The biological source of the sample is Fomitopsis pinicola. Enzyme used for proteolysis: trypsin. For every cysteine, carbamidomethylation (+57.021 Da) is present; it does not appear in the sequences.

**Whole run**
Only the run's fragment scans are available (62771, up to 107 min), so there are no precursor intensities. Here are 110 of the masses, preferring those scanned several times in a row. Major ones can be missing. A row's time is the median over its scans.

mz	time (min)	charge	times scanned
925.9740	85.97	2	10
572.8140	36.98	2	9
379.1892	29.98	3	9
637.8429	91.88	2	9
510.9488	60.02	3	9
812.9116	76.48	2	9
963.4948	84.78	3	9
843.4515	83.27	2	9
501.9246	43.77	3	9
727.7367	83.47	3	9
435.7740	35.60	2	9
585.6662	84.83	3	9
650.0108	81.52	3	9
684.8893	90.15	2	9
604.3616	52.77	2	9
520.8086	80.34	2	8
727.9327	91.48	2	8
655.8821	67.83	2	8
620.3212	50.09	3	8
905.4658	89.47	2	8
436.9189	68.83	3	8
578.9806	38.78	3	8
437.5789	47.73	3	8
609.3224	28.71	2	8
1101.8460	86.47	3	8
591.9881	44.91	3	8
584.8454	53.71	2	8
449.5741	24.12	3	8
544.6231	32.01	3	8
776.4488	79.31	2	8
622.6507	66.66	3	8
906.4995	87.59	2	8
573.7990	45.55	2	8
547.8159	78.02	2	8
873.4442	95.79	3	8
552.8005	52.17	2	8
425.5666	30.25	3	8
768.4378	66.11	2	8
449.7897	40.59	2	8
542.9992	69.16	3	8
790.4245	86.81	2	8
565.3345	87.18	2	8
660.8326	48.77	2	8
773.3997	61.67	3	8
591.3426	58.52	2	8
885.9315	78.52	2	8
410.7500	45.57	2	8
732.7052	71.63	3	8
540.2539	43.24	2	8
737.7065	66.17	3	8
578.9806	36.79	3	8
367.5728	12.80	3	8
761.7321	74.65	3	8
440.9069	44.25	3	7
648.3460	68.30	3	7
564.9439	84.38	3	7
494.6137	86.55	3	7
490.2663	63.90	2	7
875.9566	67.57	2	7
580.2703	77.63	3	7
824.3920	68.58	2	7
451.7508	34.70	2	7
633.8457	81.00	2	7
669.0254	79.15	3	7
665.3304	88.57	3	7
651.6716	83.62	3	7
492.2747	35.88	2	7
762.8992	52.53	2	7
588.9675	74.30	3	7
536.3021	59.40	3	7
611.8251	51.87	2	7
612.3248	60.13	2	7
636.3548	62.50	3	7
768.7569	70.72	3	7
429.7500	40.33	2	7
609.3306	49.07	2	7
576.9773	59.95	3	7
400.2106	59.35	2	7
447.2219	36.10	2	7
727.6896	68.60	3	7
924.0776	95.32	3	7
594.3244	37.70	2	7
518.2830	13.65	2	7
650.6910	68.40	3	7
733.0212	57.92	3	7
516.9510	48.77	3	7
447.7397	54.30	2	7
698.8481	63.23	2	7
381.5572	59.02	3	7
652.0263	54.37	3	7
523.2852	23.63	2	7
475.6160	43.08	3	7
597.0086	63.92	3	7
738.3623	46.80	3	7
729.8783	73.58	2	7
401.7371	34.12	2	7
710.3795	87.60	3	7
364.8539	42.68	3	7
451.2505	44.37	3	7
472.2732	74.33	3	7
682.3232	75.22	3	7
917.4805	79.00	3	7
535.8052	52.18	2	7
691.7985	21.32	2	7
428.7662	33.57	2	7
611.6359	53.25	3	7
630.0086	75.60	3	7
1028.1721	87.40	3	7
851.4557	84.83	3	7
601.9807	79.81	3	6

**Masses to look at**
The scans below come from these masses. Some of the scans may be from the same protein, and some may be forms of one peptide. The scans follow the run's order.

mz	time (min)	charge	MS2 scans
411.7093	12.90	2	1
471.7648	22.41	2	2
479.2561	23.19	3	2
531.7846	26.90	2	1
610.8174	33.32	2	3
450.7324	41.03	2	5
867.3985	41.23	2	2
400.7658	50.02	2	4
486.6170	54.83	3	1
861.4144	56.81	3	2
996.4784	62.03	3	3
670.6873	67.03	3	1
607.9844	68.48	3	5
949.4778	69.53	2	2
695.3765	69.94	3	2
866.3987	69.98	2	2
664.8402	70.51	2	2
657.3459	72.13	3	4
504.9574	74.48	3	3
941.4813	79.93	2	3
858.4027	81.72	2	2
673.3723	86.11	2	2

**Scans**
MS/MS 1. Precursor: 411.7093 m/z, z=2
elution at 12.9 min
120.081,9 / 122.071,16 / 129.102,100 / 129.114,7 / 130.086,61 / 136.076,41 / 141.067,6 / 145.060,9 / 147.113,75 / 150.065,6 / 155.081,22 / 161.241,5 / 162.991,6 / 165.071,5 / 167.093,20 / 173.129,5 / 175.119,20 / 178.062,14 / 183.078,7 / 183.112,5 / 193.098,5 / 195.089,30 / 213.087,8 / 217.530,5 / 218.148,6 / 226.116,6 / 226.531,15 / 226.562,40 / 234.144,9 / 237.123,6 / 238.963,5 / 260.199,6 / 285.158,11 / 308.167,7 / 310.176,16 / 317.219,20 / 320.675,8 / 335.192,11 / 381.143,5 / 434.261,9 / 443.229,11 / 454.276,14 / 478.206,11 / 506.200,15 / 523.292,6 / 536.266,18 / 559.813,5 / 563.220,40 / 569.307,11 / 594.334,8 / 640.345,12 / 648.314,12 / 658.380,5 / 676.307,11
Ranked matches:
* [Gln->pyro-Glu]-QAADHGLK, 99%
From: Aconitate hydratase, mitochondrial (FOMPIDRAFT_1051810, S8FI30, Fomitopsis schrenkii)
Assigned peaks: y1 = 147.113; y2 = 260.199; y3 = 317.219; y4 = 454.276; y5 = 569.307; y5 2+ = 285.158; y6 = 640.345; y6 2+ = 320.675; b2 = 183.078; b5 = 506.200; b6 = 563.220; b7 = 676.307; y1-H2O = 129.102; y1-NH3 = 130.086; a2 = 155.081; a3 = 226.116; a5 = 478.206; a7 = 648.314

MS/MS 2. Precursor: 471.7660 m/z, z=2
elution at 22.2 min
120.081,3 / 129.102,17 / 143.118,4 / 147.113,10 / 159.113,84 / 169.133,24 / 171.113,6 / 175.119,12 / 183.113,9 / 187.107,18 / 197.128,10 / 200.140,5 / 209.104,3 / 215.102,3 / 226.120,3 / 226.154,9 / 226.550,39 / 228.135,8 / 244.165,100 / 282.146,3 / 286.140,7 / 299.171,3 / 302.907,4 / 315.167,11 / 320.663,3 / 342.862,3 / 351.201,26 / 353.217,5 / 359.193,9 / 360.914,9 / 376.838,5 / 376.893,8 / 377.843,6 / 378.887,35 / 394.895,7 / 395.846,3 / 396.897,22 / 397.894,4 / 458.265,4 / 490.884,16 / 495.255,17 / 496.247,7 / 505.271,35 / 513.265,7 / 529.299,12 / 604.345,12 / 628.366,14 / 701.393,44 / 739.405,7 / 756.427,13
Ranked matches:
* SVQVAVDPK, 99%
From: Aconitate hydratase, mitochondrial (FOMPIDRAFT_1051810, S8FI30, Fomitopsis schrenkii)
Assigned peaks: y1 = 147.113; y2 = 244.165; y3 = 359.193; y4 = 458.265; y5 = 529.299; y6 = 628.366; y7 = 756.427; b2 = 187.107; b3 = 315.167; y1-H2O = 129.102; y2-H2O = 226.154; y7-NH3 = 739.405; a2 = 159.113; AVD internal = 286.140; QVA internal = 299.171

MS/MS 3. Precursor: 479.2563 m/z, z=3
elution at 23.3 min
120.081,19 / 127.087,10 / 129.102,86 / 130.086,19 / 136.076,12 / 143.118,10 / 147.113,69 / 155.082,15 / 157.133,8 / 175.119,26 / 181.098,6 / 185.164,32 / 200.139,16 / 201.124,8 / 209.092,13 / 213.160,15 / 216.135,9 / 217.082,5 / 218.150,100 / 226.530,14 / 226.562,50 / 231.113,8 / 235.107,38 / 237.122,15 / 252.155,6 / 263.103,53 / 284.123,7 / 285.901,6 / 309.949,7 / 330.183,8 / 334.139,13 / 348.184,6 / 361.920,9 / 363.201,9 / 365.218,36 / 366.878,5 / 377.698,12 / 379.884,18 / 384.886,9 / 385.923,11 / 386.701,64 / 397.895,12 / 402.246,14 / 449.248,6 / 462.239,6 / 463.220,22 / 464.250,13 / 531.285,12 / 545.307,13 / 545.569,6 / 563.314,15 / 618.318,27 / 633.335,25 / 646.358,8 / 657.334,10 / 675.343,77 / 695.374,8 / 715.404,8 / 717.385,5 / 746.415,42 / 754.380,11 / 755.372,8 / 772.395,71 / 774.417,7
Ranked matches:
* SKFTVTPGSEQVR, 99%
From: Aconitate hydratase, mitochondrial (FOMPIDRAFT_1051810, S8FI30, Fomitopsis schrenkii)
Assigned peaks: y1 = 175.119; y3 = 402.246; y4 = 531.285; y5 = 618.318; y6 = 675.343; y7 = 772.395; y7 2+ = 386.701; b2 = 216.135; b3 = 363.201; b4 = 464.250; b5 = 563.314; y6-H2O = 657.334; y7-H2O = 754.380; y7-NH3 = 755.372; y7-H2O 2+ = 377.698; b5-H2O = 545.307; b6-H2O = 646.358; immonium F = 120.081

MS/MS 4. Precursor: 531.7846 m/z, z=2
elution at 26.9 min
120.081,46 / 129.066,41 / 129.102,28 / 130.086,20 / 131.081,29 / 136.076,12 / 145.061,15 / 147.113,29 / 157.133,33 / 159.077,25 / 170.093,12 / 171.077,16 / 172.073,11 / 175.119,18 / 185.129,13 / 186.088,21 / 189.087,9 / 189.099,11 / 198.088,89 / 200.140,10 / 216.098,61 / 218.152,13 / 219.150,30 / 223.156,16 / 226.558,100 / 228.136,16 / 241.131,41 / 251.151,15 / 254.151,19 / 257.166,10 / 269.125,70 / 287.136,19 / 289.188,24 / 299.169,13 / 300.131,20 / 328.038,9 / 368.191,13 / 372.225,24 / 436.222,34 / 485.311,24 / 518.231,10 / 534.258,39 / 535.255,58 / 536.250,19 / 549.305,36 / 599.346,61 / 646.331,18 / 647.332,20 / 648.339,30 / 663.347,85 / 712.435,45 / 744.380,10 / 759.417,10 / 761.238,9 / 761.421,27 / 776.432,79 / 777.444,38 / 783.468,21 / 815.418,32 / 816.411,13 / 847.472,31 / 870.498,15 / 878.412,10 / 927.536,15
Ranked matches:
* AGSALNLM[Oxidation]AAK, 99%
From: Aconitate hydratase, mitochondrial (FOMPIDRAFT_1051810, S8FI30, Fomitopsis schrenkii)
Assigned peaks: y1 = 147.113; y2 = 218.152; y3 = 289.188; y4 = 436.222; y5 = 549.305; y6 = 663.347; y7 = 776.432; y8 = 847.472; b2 = 129.066; b3 = 216.098; b4 = 287.136; y1-H2O = 129.102; y1-NH3 = 130.086; y2-H2O = 200.140; y4-CH4SO = 372.225; y5-CH4SO = 485.311; y6-NH3 = 646.331; y7-CH4SO = 712.435; y7-NH3 = 759.417; y8-CH4SO = 783.468; b3-H2O = 198.088; b4-H2O = 269.125; ALN internal = 299.169

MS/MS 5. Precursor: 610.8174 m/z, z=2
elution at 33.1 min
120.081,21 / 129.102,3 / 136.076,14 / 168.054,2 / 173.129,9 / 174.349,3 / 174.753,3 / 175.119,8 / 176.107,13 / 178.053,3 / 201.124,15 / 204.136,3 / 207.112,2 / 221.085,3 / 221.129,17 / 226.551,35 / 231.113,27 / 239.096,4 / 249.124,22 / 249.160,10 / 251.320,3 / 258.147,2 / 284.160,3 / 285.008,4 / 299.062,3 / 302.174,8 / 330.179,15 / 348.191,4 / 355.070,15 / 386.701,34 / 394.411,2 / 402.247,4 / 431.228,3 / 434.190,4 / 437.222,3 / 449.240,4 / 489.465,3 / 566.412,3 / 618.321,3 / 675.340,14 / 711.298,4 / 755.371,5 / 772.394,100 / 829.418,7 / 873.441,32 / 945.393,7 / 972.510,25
Against scan 3, this peptide measures about 215.13 Da lighter. The peaks in common include scan 3's y1, y3, y5, y6, y7 and y7 2+. Moved by the same mass: that scan's b4 to 249.124 (b2 here), b5 to 348.191 (b3 here).
Ranked matches:
* FTVTPGSEQVR, 99%
From: Aconitate hydratase, mitochondrial (FOMPIDRAFT_1051810, S8FI30, Fomitopsis schrenkii)
Assigned peaks: y1 = 175.119; y3 = 402.247; y5 = 618.321; y6 = 675.340; y7 = 772.394; y7 2+ = 386.701; y8 = 873.441; y8 2+ = 437.222; y9 = 972.510; b2 = 249.124; b3 = 348.191; b4 = 449.240; y7-NH3 = 755.371; b2-H2O = 231.113; b3-H2O = 330.179; b4-H2O = 431.228; a2 = 221.129; TV-CO internal = 173.129; TV internal = 201.124; immonium F = 120.081

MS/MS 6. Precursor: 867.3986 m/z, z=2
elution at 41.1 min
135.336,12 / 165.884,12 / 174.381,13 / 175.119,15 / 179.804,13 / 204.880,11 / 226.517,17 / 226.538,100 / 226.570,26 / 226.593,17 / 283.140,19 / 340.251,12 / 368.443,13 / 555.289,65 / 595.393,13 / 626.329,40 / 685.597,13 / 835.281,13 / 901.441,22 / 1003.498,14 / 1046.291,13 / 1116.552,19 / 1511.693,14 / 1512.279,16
Ranked matches:
* GYDPGQNTFQAPPADR, 90%
From: Aconitate hydratase, mitochondrial (FOMPIDRAFT_1051810, S8FI30, Fomitopsis schrenkii)
Assigned peaks: y1 = 175.119; y5 = 555.289; y6 = 626.329; y8 = 901.441; y10 = 1116.552; PGQ internal = 283.140

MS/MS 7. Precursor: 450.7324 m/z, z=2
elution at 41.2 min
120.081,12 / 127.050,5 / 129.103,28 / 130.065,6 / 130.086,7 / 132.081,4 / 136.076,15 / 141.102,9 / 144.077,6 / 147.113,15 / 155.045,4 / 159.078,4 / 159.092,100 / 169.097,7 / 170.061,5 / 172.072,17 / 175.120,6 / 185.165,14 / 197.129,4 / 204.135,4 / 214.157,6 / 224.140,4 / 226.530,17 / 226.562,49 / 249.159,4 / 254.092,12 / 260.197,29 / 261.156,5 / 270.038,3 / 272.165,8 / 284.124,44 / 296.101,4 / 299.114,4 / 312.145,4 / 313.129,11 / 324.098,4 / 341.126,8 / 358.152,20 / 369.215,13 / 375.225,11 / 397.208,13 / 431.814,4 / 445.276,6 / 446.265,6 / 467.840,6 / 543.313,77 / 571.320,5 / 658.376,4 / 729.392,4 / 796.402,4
Ranked matches:
* NGWPADLK, 99%
From: Aconitate hydratase, mitochondrial (FOMPIDRAFT_1051810, S8FI30, Fomitopsis schrenkii)
Assigned peaks: y1 = 147.113; y2 = 260.197; y3 = 375.225; y4 = 446.265; y5 = 543.313; y5 2+ = 272.165; y6 = 729.392; b2 = 172.072; b3 = 358.152; y1-H2O = 129.103; y1-NH3 = 130.086; b2-NH3 = 155.045; b3-NH3 = 341.126; a2 = 144.077; PA-CO internal = 141.102; PA internal = 169.097; PAD internal = 284.124; PADL internal = 397.208; immonium W = 159.092

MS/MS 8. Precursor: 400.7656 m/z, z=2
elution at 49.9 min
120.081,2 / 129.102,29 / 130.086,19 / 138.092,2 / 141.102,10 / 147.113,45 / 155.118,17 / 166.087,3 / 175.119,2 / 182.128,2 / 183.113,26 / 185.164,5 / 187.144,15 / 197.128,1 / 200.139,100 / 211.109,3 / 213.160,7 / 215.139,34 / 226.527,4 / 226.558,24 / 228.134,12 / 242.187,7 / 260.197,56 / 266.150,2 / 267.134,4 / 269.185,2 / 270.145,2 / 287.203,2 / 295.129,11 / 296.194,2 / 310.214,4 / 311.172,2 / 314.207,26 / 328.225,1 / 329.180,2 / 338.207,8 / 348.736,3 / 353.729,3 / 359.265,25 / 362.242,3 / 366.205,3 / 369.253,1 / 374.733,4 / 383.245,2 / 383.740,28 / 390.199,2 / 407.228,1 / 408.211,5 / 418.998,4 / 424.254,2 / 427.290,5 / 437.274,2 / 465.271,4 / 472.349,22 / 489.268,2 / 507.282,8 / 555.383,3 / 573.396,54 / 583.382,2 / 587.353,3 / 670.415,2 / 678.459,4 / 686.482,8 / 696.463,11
Ranked matches:
* NLTLVLK, 95%
From: Aconitate hydratase, mitochondrial (FOMPIDRAFT_1051810, S8FI30, Fomitopsis schrenkii)
Assigned peaks: y1 = 147.113; y2 = 260.197; y3 = 359.265; y4 = 472.349; y5 = 573.396; y5 2+ = 287.203; y6 = 686.482; b2 = 228.134; b3 = 329.180; y1-H2O = 129.102; y1-NH3 = 130.086; y2-H2O = 242.187; y5-H2O = 555.383; b2-NH3 = 211.109; b3-H2O = 311.172; b4-H2O = 424.254; a2 = 200.139; LV-CO internal = 185.164; LT-CO internal = 187.144; LT-H2O internal = 197.128; LV internal = 213.160; LT internal = 215.139; TLV-H2O internal = 296.194; LTL-H2O internal = 310.214; TLV internal = 314.207; LTL internal = 328.225; LTLV internal = 427.290

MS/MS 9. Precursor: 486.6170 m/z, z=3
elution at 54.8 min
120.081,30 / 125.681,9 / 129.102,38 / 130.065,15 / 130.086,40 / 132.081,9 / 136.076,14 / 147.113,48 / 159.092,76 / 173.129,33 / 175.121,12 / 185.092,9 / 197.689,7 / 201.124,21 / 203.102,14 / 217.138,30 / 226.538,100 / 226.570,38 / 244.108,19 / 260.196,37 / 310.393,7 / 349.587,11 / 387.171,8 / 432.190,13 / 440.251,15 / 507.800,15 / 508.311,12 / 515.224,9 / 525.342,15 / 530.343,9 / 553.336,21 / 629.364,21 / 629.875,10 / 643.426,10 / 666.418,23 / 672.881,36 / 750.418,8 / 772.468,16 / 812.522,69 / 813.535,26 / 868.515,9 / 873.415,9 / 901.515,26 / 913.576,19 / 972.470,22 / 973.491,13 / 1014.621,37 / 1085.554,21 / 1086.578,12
Ranked matches:
* ISGWTTPKDVILK, 99%
From: Aconitate hydratase, mitochondrial (FOMPIDRAFT_1051810, S8FI30, Fomitopsis schrenkii)
Assigned peaks: y1 = 147.113; y2 = 260.196; y7 = 812.522; y8 = 913.576; y9 = 1014.621; y11 2+ = 629.364; y12 2+ = 672.881; b2 = 201.124; b10 = 1085.554; y1-H2O = 129.102; y1-NH3 = 130.086; a2 = 173.129; TT-H2O internal = 185.092; TT internal = 203.102; GW internal = 244.108; SGWT internal = 432.190; PKDV internal = 440.251; PKDVI internal = 553.336; PKDVIL internal = 666.418; immonium W = 159.092

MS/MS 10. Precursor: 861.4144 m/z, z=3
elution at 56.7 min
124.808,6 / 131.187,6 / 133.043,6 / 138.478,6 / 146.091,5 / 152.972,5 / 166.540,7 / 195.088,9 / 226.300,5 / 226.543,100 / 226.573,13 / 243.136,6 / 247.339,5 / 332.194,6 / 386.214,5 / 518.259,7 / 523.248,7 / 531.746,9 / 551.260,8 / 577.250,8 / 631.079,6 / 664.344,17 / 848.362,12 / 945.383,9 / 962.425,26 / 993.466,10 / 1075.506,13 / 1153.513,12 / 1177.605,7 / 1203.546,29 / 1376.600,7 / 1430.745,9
Ranked matches:
* GHLENISQNCLIGAINSENGEANK, 90%
From: Aconitate hydratase, mitochondrial (FOMPIDRAFT_1051810, S8FI30, Fomitopsis schrenkii)
Assigned peaks: y3 = 332.194; y5 = 518.259; y9 = 962.425; y10 = 1075.506; y12 = 1203.546; b2 = 195.088; b5 = 551.260; b6 = 664.344; b9 = 993.466; b10 = 1153.513; b10 2+ = 577.250; y9-NH3 = 945.383; LE internal = 243.136; immonium C(cam) = 133.043

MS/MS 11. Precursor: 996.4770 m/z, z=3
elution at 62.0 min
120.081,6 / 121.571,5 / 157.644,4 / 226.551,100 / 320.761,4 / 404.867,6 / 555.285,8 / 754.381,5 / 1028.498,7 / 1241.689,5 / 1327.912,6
Ranked matches:
* FTDPTGAELPPKGYDPGQNTFQAPPADR, 60%
From: Aconitate hydratase, mitochondrial (FOMPIDRAFT_1051810, S8FI30, Fomitopsis schrenkii), if the peptide is right
Assigned peaks: y5 = 555.285; y7 = 754.381; y19 2+ = 1028.498; immonium F = 120.081

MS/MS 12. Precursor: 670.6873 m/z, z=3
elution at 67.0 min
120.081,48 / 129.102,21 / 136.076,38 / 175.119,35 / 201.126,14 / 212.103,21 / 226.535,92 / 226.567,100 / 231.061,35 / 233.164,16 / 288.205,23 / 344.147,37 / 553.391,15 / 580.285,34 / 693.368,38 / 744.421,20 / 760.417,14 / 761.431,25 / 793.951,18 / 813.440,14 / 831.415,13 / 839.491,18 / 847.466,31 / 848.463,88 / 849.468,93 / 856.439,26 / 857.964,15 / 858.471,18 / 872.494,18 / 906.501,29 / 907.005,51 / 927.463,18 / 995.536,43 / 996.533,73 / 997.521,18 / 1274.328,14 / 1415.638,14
Ranked matches:
* KVAMSLLEPNAYINYQR, 90%
From: Aconitate hydratase, mitochondrial (FOMPIDRAFT_1051810, S8FI30, Fomitopsis schrenkii)
Assigned peaks: y1 = 175.119; y4 = 580.285; y5 = 693.368; y6 = 856.439; y7 = 927.463; b8 = 872.494; immonium Y = 136.076

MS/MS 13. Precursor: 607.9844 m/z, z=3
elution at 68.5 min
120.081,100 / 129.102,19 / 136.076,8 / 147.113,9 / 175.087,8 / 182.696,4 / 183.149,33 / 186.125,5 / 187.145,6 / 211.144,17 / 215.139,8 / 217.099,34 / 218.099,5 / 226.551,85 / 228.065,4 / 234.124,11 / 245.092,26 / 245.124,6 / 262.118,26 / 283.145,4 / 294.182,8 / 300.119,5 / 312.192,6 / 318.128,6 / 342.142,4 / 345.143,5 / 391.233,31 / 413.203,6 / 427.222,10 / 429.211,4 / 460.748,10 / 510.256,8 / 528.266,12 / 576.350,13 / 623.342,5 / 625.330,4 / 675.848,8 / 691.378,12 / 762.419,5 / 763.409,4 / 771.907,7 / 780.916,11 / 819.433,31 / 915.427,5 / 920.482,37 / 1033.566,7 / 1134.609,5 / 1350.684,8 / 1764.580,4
Ranked matches:
* FNPLTDTLTGADGKPFK, 99%
From: Aconitate hydratase, mitochondrial (FOMPIDRAFT_1051810, S8FI30, Fomitopsis schrenkii)
Assigned peaks: y1 = 147.113; y2 = 294.182; y3 = 391.233; y5 = 576.350; y6 = 691.378; y7 = 762.419; y8 = 819.433; y9 = 920.482; y9 2+ = 460.748; y10 = 1033.566; y11 = 1134.609; y12 2+ = 625.330; y13 = 1350.684; y13 2+ = 675.848; y15 2+ = 780.916; b2 = 262.118; y1-H2O = 129.102; y15-H2O 2+ = 771.907; b2-NH3 = 245.092; b3-NH3 = 342.142; a2 = 234.124; PL-CO internal = 183.149; GK internal = 186.125; LT-CO internal = 187.145; PL internal = 211.144; LT internal = 215.139; TDT-H2O internal = 300.119; PLT internal = 312.192; TDT internal = 318.128; PLTDT internal = 528.266; immonium F = 120.081

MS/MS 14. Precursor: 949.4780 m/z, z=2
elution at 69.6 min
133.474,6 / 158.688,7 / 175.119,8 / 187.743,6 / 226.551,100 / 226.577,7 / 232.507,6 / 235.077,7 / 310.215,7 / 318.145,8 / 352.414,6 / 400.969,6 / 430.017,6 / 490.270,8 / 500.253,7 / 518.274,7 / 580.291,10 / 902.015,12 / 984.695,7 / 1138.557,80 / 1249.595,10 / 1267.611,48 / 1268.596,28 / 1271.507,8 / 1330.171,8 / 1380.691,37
Ranked matches:
* VAM[Oxidation]SLLEPNAYINYQR, 90%
From: Aconitate hydratase, mitochondrial (FOMPIDRAFT_1051810, S8FI30, Fomitopsis schrenkii)
Assigned peaks: y1 = 175.119; y4 = 580.291; y9 = 1138.557; y10 = 1267.611; y11 = 1380.691; b3 = 318.145; b5 = 518.274; y10-H2O = 1249.595; b5-H2O = 500.253; a5 = 490.270; M[Oxidation]S internal = 235.077

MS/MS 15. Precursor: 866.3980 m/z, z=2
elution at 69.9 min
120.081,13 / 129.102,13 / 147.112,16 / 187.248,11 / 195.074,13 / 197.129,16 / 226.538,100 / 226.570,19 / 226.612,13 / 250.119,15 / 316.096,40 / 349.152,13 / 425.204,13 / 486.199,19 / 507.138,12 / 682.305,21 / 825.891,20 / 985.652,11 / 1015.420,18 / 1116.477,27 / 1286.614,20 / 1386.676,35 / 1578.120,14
Ranked matches:
* QGM[Oxidation]LGLTFADAADYDK, 90%
From: Aconitate hydratase, mitochondrial (FOMPIDRAFT_1051810, S8FI30, Fomitopsis schrenkii)
Assigned peaks: y1 = 147.112; y3 = 425.204; y6 = 682.305; y9 = 1015.420; y10 = 1116.477; y12 = 1286.614; y1-H2O = 129.102; b3-NH3 = 316.096; b5-NH3 = 486.199; immonium F = 120.081

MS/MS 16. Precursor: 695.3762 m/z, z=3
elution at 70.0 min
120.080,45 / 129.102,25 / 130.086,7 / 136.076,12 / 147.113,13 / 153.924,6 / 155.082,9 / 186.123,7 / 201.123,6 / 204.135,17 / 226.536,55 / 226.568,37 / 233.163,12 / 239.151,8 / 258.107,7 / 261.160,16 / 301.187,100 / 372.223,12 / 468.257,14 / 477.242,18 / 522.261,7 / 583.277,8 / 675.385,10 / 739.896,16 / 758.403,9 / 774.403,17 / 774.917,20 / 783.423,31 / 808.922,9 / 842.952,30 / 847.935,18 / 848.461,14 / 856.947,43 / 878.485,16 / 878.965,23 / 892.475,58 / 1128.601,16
Ranked matches:
* VRPDDRVDILGLESFAPGK, 99%
From: Aconitate hydratase, mitochondrial (FOMPIDRAFT_1051810, S8FI30, Fomitopsis schrenkii)
Assigned peaks: y1 = 147.113; y2 = 204.135; y3 = 301.187; y4 = 372.223; y8 = 848.461; y15 2+ = 808.922; b4 = 468.257; b5 = 583.277; b8 2+ = 477.242; b12 2+ = 675.385; b13 2+ = 739.896; b14 2+ = 783.423; b15 2+ = 856.947; b16 2+ = 892.475; y1-H2O = 129.102; y1-NH3 = 130.086; y2-H2O = 186.123; b2-NH3 = 239.151; b2-NH3 2+ = 120.080; b14-H2O 2+ = 774.403; b14-NH3 2+ = 774.917; b15-H2O 2+ = 847.935; PG internal = 155.082

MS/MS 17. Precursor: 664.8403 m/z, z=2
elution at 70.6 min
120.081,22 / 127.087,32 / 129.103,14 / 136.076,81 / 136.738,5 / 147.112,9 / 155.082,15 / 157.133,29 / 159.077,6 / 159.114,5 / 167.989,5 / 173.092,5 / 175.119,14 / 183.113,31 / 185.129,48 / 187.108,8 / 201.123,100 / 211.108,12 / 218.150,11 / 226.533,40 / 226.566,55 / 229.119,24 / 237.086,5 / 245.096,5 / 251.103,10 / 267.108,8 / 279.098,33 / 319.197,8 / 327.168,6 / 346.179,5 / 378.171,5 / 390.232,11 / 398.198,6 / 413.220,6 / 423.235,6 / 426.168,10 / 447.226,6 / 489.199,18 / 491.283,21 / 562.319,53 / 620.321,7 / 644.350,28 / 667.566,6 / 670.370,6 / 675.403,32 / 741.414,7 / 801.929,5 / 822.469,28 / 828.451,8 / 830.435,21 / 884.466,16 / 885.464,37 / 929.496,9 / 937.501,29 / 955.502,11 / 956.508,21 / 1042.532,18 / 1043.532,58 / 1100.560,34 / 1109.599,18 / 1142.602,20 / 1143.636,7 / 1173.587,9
Ranked matches:
* EVYDFLATATAK, 99%
From: Aconitate hydratase, mitochondrial (FOMPIDRAFT_1051810, S8FI30, Fomitopsis schrenkii)
Assigned peaks: y1 = 147.112; y2 = 218.150; y3 = 319.197; y4 = 390.232; y5 = 491.283; y6 = 562.319; y7 = 675.403; y8 = 822.469; y9 = 937.501; y10 = 1100.560; b2 = 229.119; y1-H2O = 129.103; b2-H2O = 211.108; b4-H2O = 489.199; a2 = 201.123; AT-H2O internal = 155.082; AT internal = 173.092; YD-CO internal = 251.103; YD internal = 279.098; YDF internal = 426.168; DFLA internal = 447.226; immonium F = 120.081; immonium Y = 136.076
Apparently also in the isolation window: ALVSAGSAFVTFR/2 at m/z 663.36, with y1 = 175.119; b2 = 185.129; y3 = 423.235; y8 = 884.466; y9 = 955.502; y10 = 1042.532

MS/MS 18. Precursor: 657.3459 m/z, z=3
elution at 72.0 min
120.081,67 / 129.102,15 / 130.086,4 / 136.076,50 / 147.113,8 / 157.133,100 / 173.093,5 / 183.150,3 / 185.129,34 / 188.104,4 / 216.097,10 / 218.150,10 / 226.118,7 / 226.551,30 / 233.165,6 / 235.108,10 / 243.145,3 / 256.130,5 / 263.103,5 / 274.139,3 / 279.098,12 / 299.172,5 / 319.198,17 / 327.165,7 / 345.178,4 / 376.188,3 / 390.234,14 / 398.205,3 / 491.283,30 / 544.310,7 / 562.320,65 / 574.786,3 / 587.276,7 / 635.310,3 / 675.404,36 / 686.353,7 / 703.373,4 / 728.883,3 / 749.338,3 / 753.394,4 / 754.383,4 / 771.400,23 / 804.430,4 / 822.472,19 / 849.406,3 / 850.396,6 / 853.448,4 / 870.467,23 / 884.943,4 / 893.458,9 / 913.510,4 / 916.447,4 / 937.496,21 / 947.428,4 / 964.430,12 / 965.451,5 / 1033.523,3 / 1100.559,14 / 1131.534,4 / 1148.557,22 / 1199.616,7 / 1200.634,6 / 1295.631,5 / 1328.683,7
Compared with scan 17, this peptide measures about 641.35 Da heavier. Recurring here: scan 17's y3, y4, y5, y6, y7, y8, y9 and y10. Shifted by that mass: scan 17's b2 to 870.467 (b8 here).
Ranked matches:
* AINTNKEVYDFLATATAK, 99%
From: Aconitate hydratase, mitochondrial (FOMPIDRAFT_1051810, S8FI30, Fomitopsis schrenkii)
Assigned peaks: y1 = 147.113; y2 = 218.150; y3 = 319.198; y4 = 390.234; y5 = 491.283; y6 = 562.320; y7 = 675.404; y8 = 822.472; y9 = 937.496; y10 = 1100.559; y12 = 1328.683; y13 2+ = 728.883; y16 2+ = 893.458; b2 = 185.129; b3 = 299.172; b7 = 771.400; b8 = 870.467; b9 = 1033.523; b10 = 1148.557; b10 2+ = 574.786; b11 = 1295.631; y1-H2O = 129.102; y1-NH3 = 130.086; y6-H2O = 544.310; y16-NH3 2+ = 884.943; b7-H2O = 753.394; b8-NH3 = 853.448; b10-NH3 = 1131.534; a2 = 157.133; AT internal = 173.093; NT-CO internal = 188.104; NT internal = 216.097; DF-CO internal = 235.108; NK internal = 243.145; TAT-H2O internal = 256.130; DF internal = 263.103; TAT internal = 274.139; YD internal = 279.098; ATAT internal = 345.178; DFL internal = 376.188; immonium F = 120.081; immonium Y = 136.076

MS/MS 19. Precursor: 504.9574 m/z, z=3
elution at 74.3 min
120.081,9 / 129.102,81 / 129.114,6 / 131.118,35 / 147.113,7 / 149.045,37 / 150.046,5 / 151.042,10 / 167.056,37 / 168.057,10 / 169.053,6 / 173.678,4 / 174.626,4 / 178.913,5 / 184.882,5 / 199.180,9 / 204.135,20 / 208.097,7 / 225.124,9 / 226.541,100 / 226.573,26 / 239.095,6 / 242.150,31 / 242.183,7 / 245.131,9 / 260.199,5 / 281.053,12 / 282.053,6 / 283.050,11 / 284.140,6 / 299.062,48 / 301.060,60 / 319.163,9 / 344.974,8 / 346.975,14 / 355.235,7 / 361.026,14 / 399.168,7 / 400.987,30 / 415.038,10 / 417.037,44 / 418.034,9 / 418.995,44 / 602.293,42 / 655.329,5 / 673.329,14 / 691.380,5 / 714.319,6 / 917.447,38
Ranked matches:
* LQLLKPFAPWDGK, 99%
From: Aconitate hydratase, mitochondrial (FOMPIDRAFT_1051810, S8FI30, Fomitopsis schrenkii)
Assigned peaks: y1 = 147.113; y2 = 204.135; y3 = 319.163; y5 = 602.293; y6 = 673.329; y8 = 917.447; b2 = 242.150; b3 = 355.235; y1-H2O = 129.102; y6-H2O = 655.329; y12-H2O 2+ = 691.380; b2-NH3 = 225.124; PWD internal = 399.168; immonium F = 120.081

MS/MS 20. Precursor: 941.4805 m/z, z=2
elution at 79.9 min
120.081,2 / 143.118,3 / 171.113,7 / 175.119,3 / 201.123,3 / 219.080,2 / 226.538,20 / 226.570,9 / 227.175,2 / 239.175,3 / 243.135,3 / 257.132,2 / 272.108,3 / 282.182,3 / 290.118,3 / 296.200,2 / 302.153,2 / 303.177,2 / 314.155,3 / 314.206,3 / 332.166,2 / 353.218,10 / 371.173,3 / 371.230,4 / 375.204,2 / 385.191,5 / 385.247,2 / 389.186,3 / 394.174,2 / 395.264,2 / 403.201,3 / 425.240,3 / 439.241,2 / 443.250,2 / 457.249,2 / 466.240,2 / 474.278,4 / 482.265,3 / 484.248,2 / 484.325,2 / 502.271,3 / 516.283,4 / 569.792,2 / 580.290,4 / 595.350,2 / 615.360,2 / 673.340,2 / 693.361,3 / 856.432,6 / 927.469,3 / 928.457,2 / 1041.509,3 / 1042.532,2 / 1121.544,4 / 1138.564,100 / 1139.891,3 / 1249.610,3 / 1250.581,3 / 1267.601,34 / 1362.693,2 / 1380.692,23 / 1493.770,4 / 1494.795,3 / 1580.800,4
Relative to scan 14, the neutral mass is about 15.99 Da lighter. The peaks in common include scan 14's y1, y4, y9, y10 and y11. Moved by the same mass: scan 14's b3 to 302.153, b5 to 502.271.
Ranked matches:
* VAMSLLEPNAYINYQR, 99%
From: Aconitate hydratase, mitochondrial (FOMPIDRAFT_1051810, S8FI30, Fomitopsis schrenkii)
Assigned peaks: y1 = 175.119; y2 = 303.177; y3 = 466.240; y4 = 580.290; y5 = 693.361; y6 = 856.432; y7 = 927.469; y8 = 1041.509; y9 = 1138.564; y9 2+ = 569.792; y10 = 1267.601; y11 = 1380.692; y12 = 1493.770; y13 = 1580.800; b2 = 171.113; b3 = 302.153; b4 = 389.186; b5 = 502.271; b6 = 615.360; y9-NH3 = 1121.544; y10-H2O = 1249.610; y10-NH3 = 1250.581; y11-H2O = 1362.693; b4-H2O = 371.173; a2 = 143.118; a5 = 474.278; SL internal = 201.123; MS internal = 219.080; LL internal = 227.175; LE internal = 243.135; AMS-H2O internal = 272.108; AMS internal = 290.118; SLL-H2O internal = 296.200; MSL-H2O internal = 314.155; SLL internal = 314.206; MSL internal = 332.166; AMSL internal = 403.201; SLLE internal = 443.250

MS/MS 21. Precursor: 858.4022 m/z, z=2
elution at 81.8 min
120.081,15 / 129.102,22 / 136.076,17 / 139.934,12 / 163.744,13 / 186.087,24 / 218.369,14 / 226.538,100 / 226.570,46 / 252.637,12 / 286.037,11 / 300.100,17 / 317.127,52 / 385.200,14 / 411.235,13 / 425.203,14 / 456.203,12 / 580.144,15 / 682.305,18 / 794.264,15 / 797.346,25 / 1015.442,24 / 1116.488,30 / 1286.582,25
Compared with scan 15, the neutral mass is about 15.99 Da lighter. Shared peaks include that scan's y3, y6, y9 and y10.
Ranked matches:
* QGMLGLTFADAADYDK, 99%
From: Aconitate hydratase, mitochondrial (FOMPIDRAFT_1051810, S8FI30, Fomitopsis schrenkii)
Assigned peaks: y3 = 425.203; y6 = 682.305; y7 = 797.346; y9 = 1015.442; y10 = 1116.488; y12 = 1286.582; b2 = 186.087; b3 = 317.127; y1-H2O = 129.102; b3-NH3 = 300.100; immonium F = 120.081; immonium Y = 136.076

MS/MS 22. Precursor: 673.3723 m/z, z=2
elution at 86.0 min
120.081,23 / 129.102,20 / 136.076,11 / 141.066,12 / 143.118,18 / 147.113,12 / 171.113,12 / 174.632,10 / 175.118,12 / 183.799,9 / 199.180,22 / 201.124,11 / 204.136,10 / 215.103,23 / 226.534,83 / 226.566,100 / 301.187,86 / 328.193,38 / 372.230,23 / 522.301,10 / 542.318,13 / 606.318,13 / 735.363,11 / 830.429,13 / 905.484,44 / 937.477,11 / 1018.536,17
Compared with scan 16, the neutral mass is about 738.38 Da lighter. The peaks in common include that scan's y1, y2, y3 and y4.
Ranked matches:
* VDILGLESFAPGK, 99%
From: Aconitate hydratase, mitochondrial (FOMPIDRAFT_1051810, S8FI30, Fomitopsis schrenkii)
Assigned peaks: y1 = 147.113; y2 = 204.136; y3 = 301.187; y4 = 372.230; y6 = 606.318; y7 = 735.363; y9 = 905.484; b2 = 215.103; b3 = 328.193; y1-H2O = 129.102; y8-H2O = 830.429; LG-CO internal = 143.118; LG internal = 171.113; immonium F = 120.081

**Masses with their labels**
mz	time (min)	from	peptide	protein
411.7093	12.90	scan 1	[Gln->pyro-Glu]-QAADHGLK	Aconitate hydratase, mitochondrial (S8FI30)
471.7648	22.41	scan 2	SVQVAVDPK	Aconitate hydratase, mitochondrial (S8FI30)
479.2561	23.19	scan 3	SKFTVTPGSEQVR	Aconitate hydratase, mitochondrial (S8FI30)
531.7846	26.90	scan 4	AGSALNLM[Oxidation]AAK	Aconitate hydratase, mitochondrial (S8FI30)
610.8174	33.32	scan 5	FTVTPGSEQVR	Aconitate hydratase, mitochondrial (S8FI30)
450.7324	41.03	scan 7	NGWPADLK	Aconitate hydratase, mitochondrial (S8FI30)
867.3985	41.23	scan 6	GYDPGQNTFQAPPADR	Aconitate hydratase, mitochondrial (S8FI30)
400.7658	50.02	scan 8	NLTLVLK	Aconitate hydratase, mitochondrial (S8FI30)
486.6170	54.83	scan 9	ISGWTTPKDVILK	Aconitate hydratase, mitochondrial (S8FI30)
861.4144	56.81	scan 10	GHLENISQNCLIGAINSENGEANK	Aconitate hydratase, mitochondrial (S8FI30)
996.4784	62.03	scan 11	FTDPTGAELPPKGYDPGQNTFQAPPADR (uncertain)	Aconitate hydratase, mitochondrial (S8FI30), if the peptide is right
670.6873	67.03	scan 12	KVAMSLLEPNAYINYQR	Aconitate hydratase, mitochondrial (S8FI30)
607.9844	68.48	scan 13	FNPLTDTLTGADGKPFK	Aconitate hydratase, mitochondrial (S8FI30)
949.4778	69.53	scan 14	VAM[Oxidation]SLLEPNAYINYQR	Aconitate hydratase, mitochondrial (S8FI30)
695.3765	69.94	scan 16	VRPDDRVDILGLESFAPGK	Aconitate hydratase, mitochondrial (S8FI30)
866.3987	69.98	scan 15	QGM[Oxidation]LGLTFADAADYDK	Aconitate hydratase, mitochondrial (S8FI30)
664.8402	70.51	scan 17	EVYDFLATATAK	Aconitate hydratase, mitochondrial (S8FI30)
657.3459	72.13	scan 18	AINTNKEVYDFLATATAK	Aconitate hydratase, mitochondrial (S8FI30)
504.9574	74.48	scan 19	LQLLKPFAPWDGK	Aconitate hydratase, mitochondrial (S8FI30)
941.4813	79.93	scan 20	VAMSLLEPNAYINYQR	Aconitate hydratase, mitochondrial (S8FI30)
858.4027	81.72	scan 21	QGMLGLTFADAADYDK	Aconitate hydratase, mitochondrial (S8FI30)
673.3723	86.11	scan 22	VDILGLESFAPGK	Aconitate hydratase, mitochondrial (S8FI30)

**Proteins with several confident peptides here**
- Scans 1, 2, 3, 4, 5, 6, 7, 8, 9, 10, 12, 13, 14, 15, 16, 17, 18, 19, 20, 21 and 22: 19 peptides of Aconitate hydratase, mitochondrial (FOMPIDRAFT_1051810, S8FI30, Fomitopsis schrenkii). These scans cover residues 13-29, 125-142, 220-232, 353-360, 384-391, 394-406, 489-505, 518-533, 535-543, 547-559, 590-613, 684-725 and 750-760 of its 765 residues. Scan 11 may belong here too.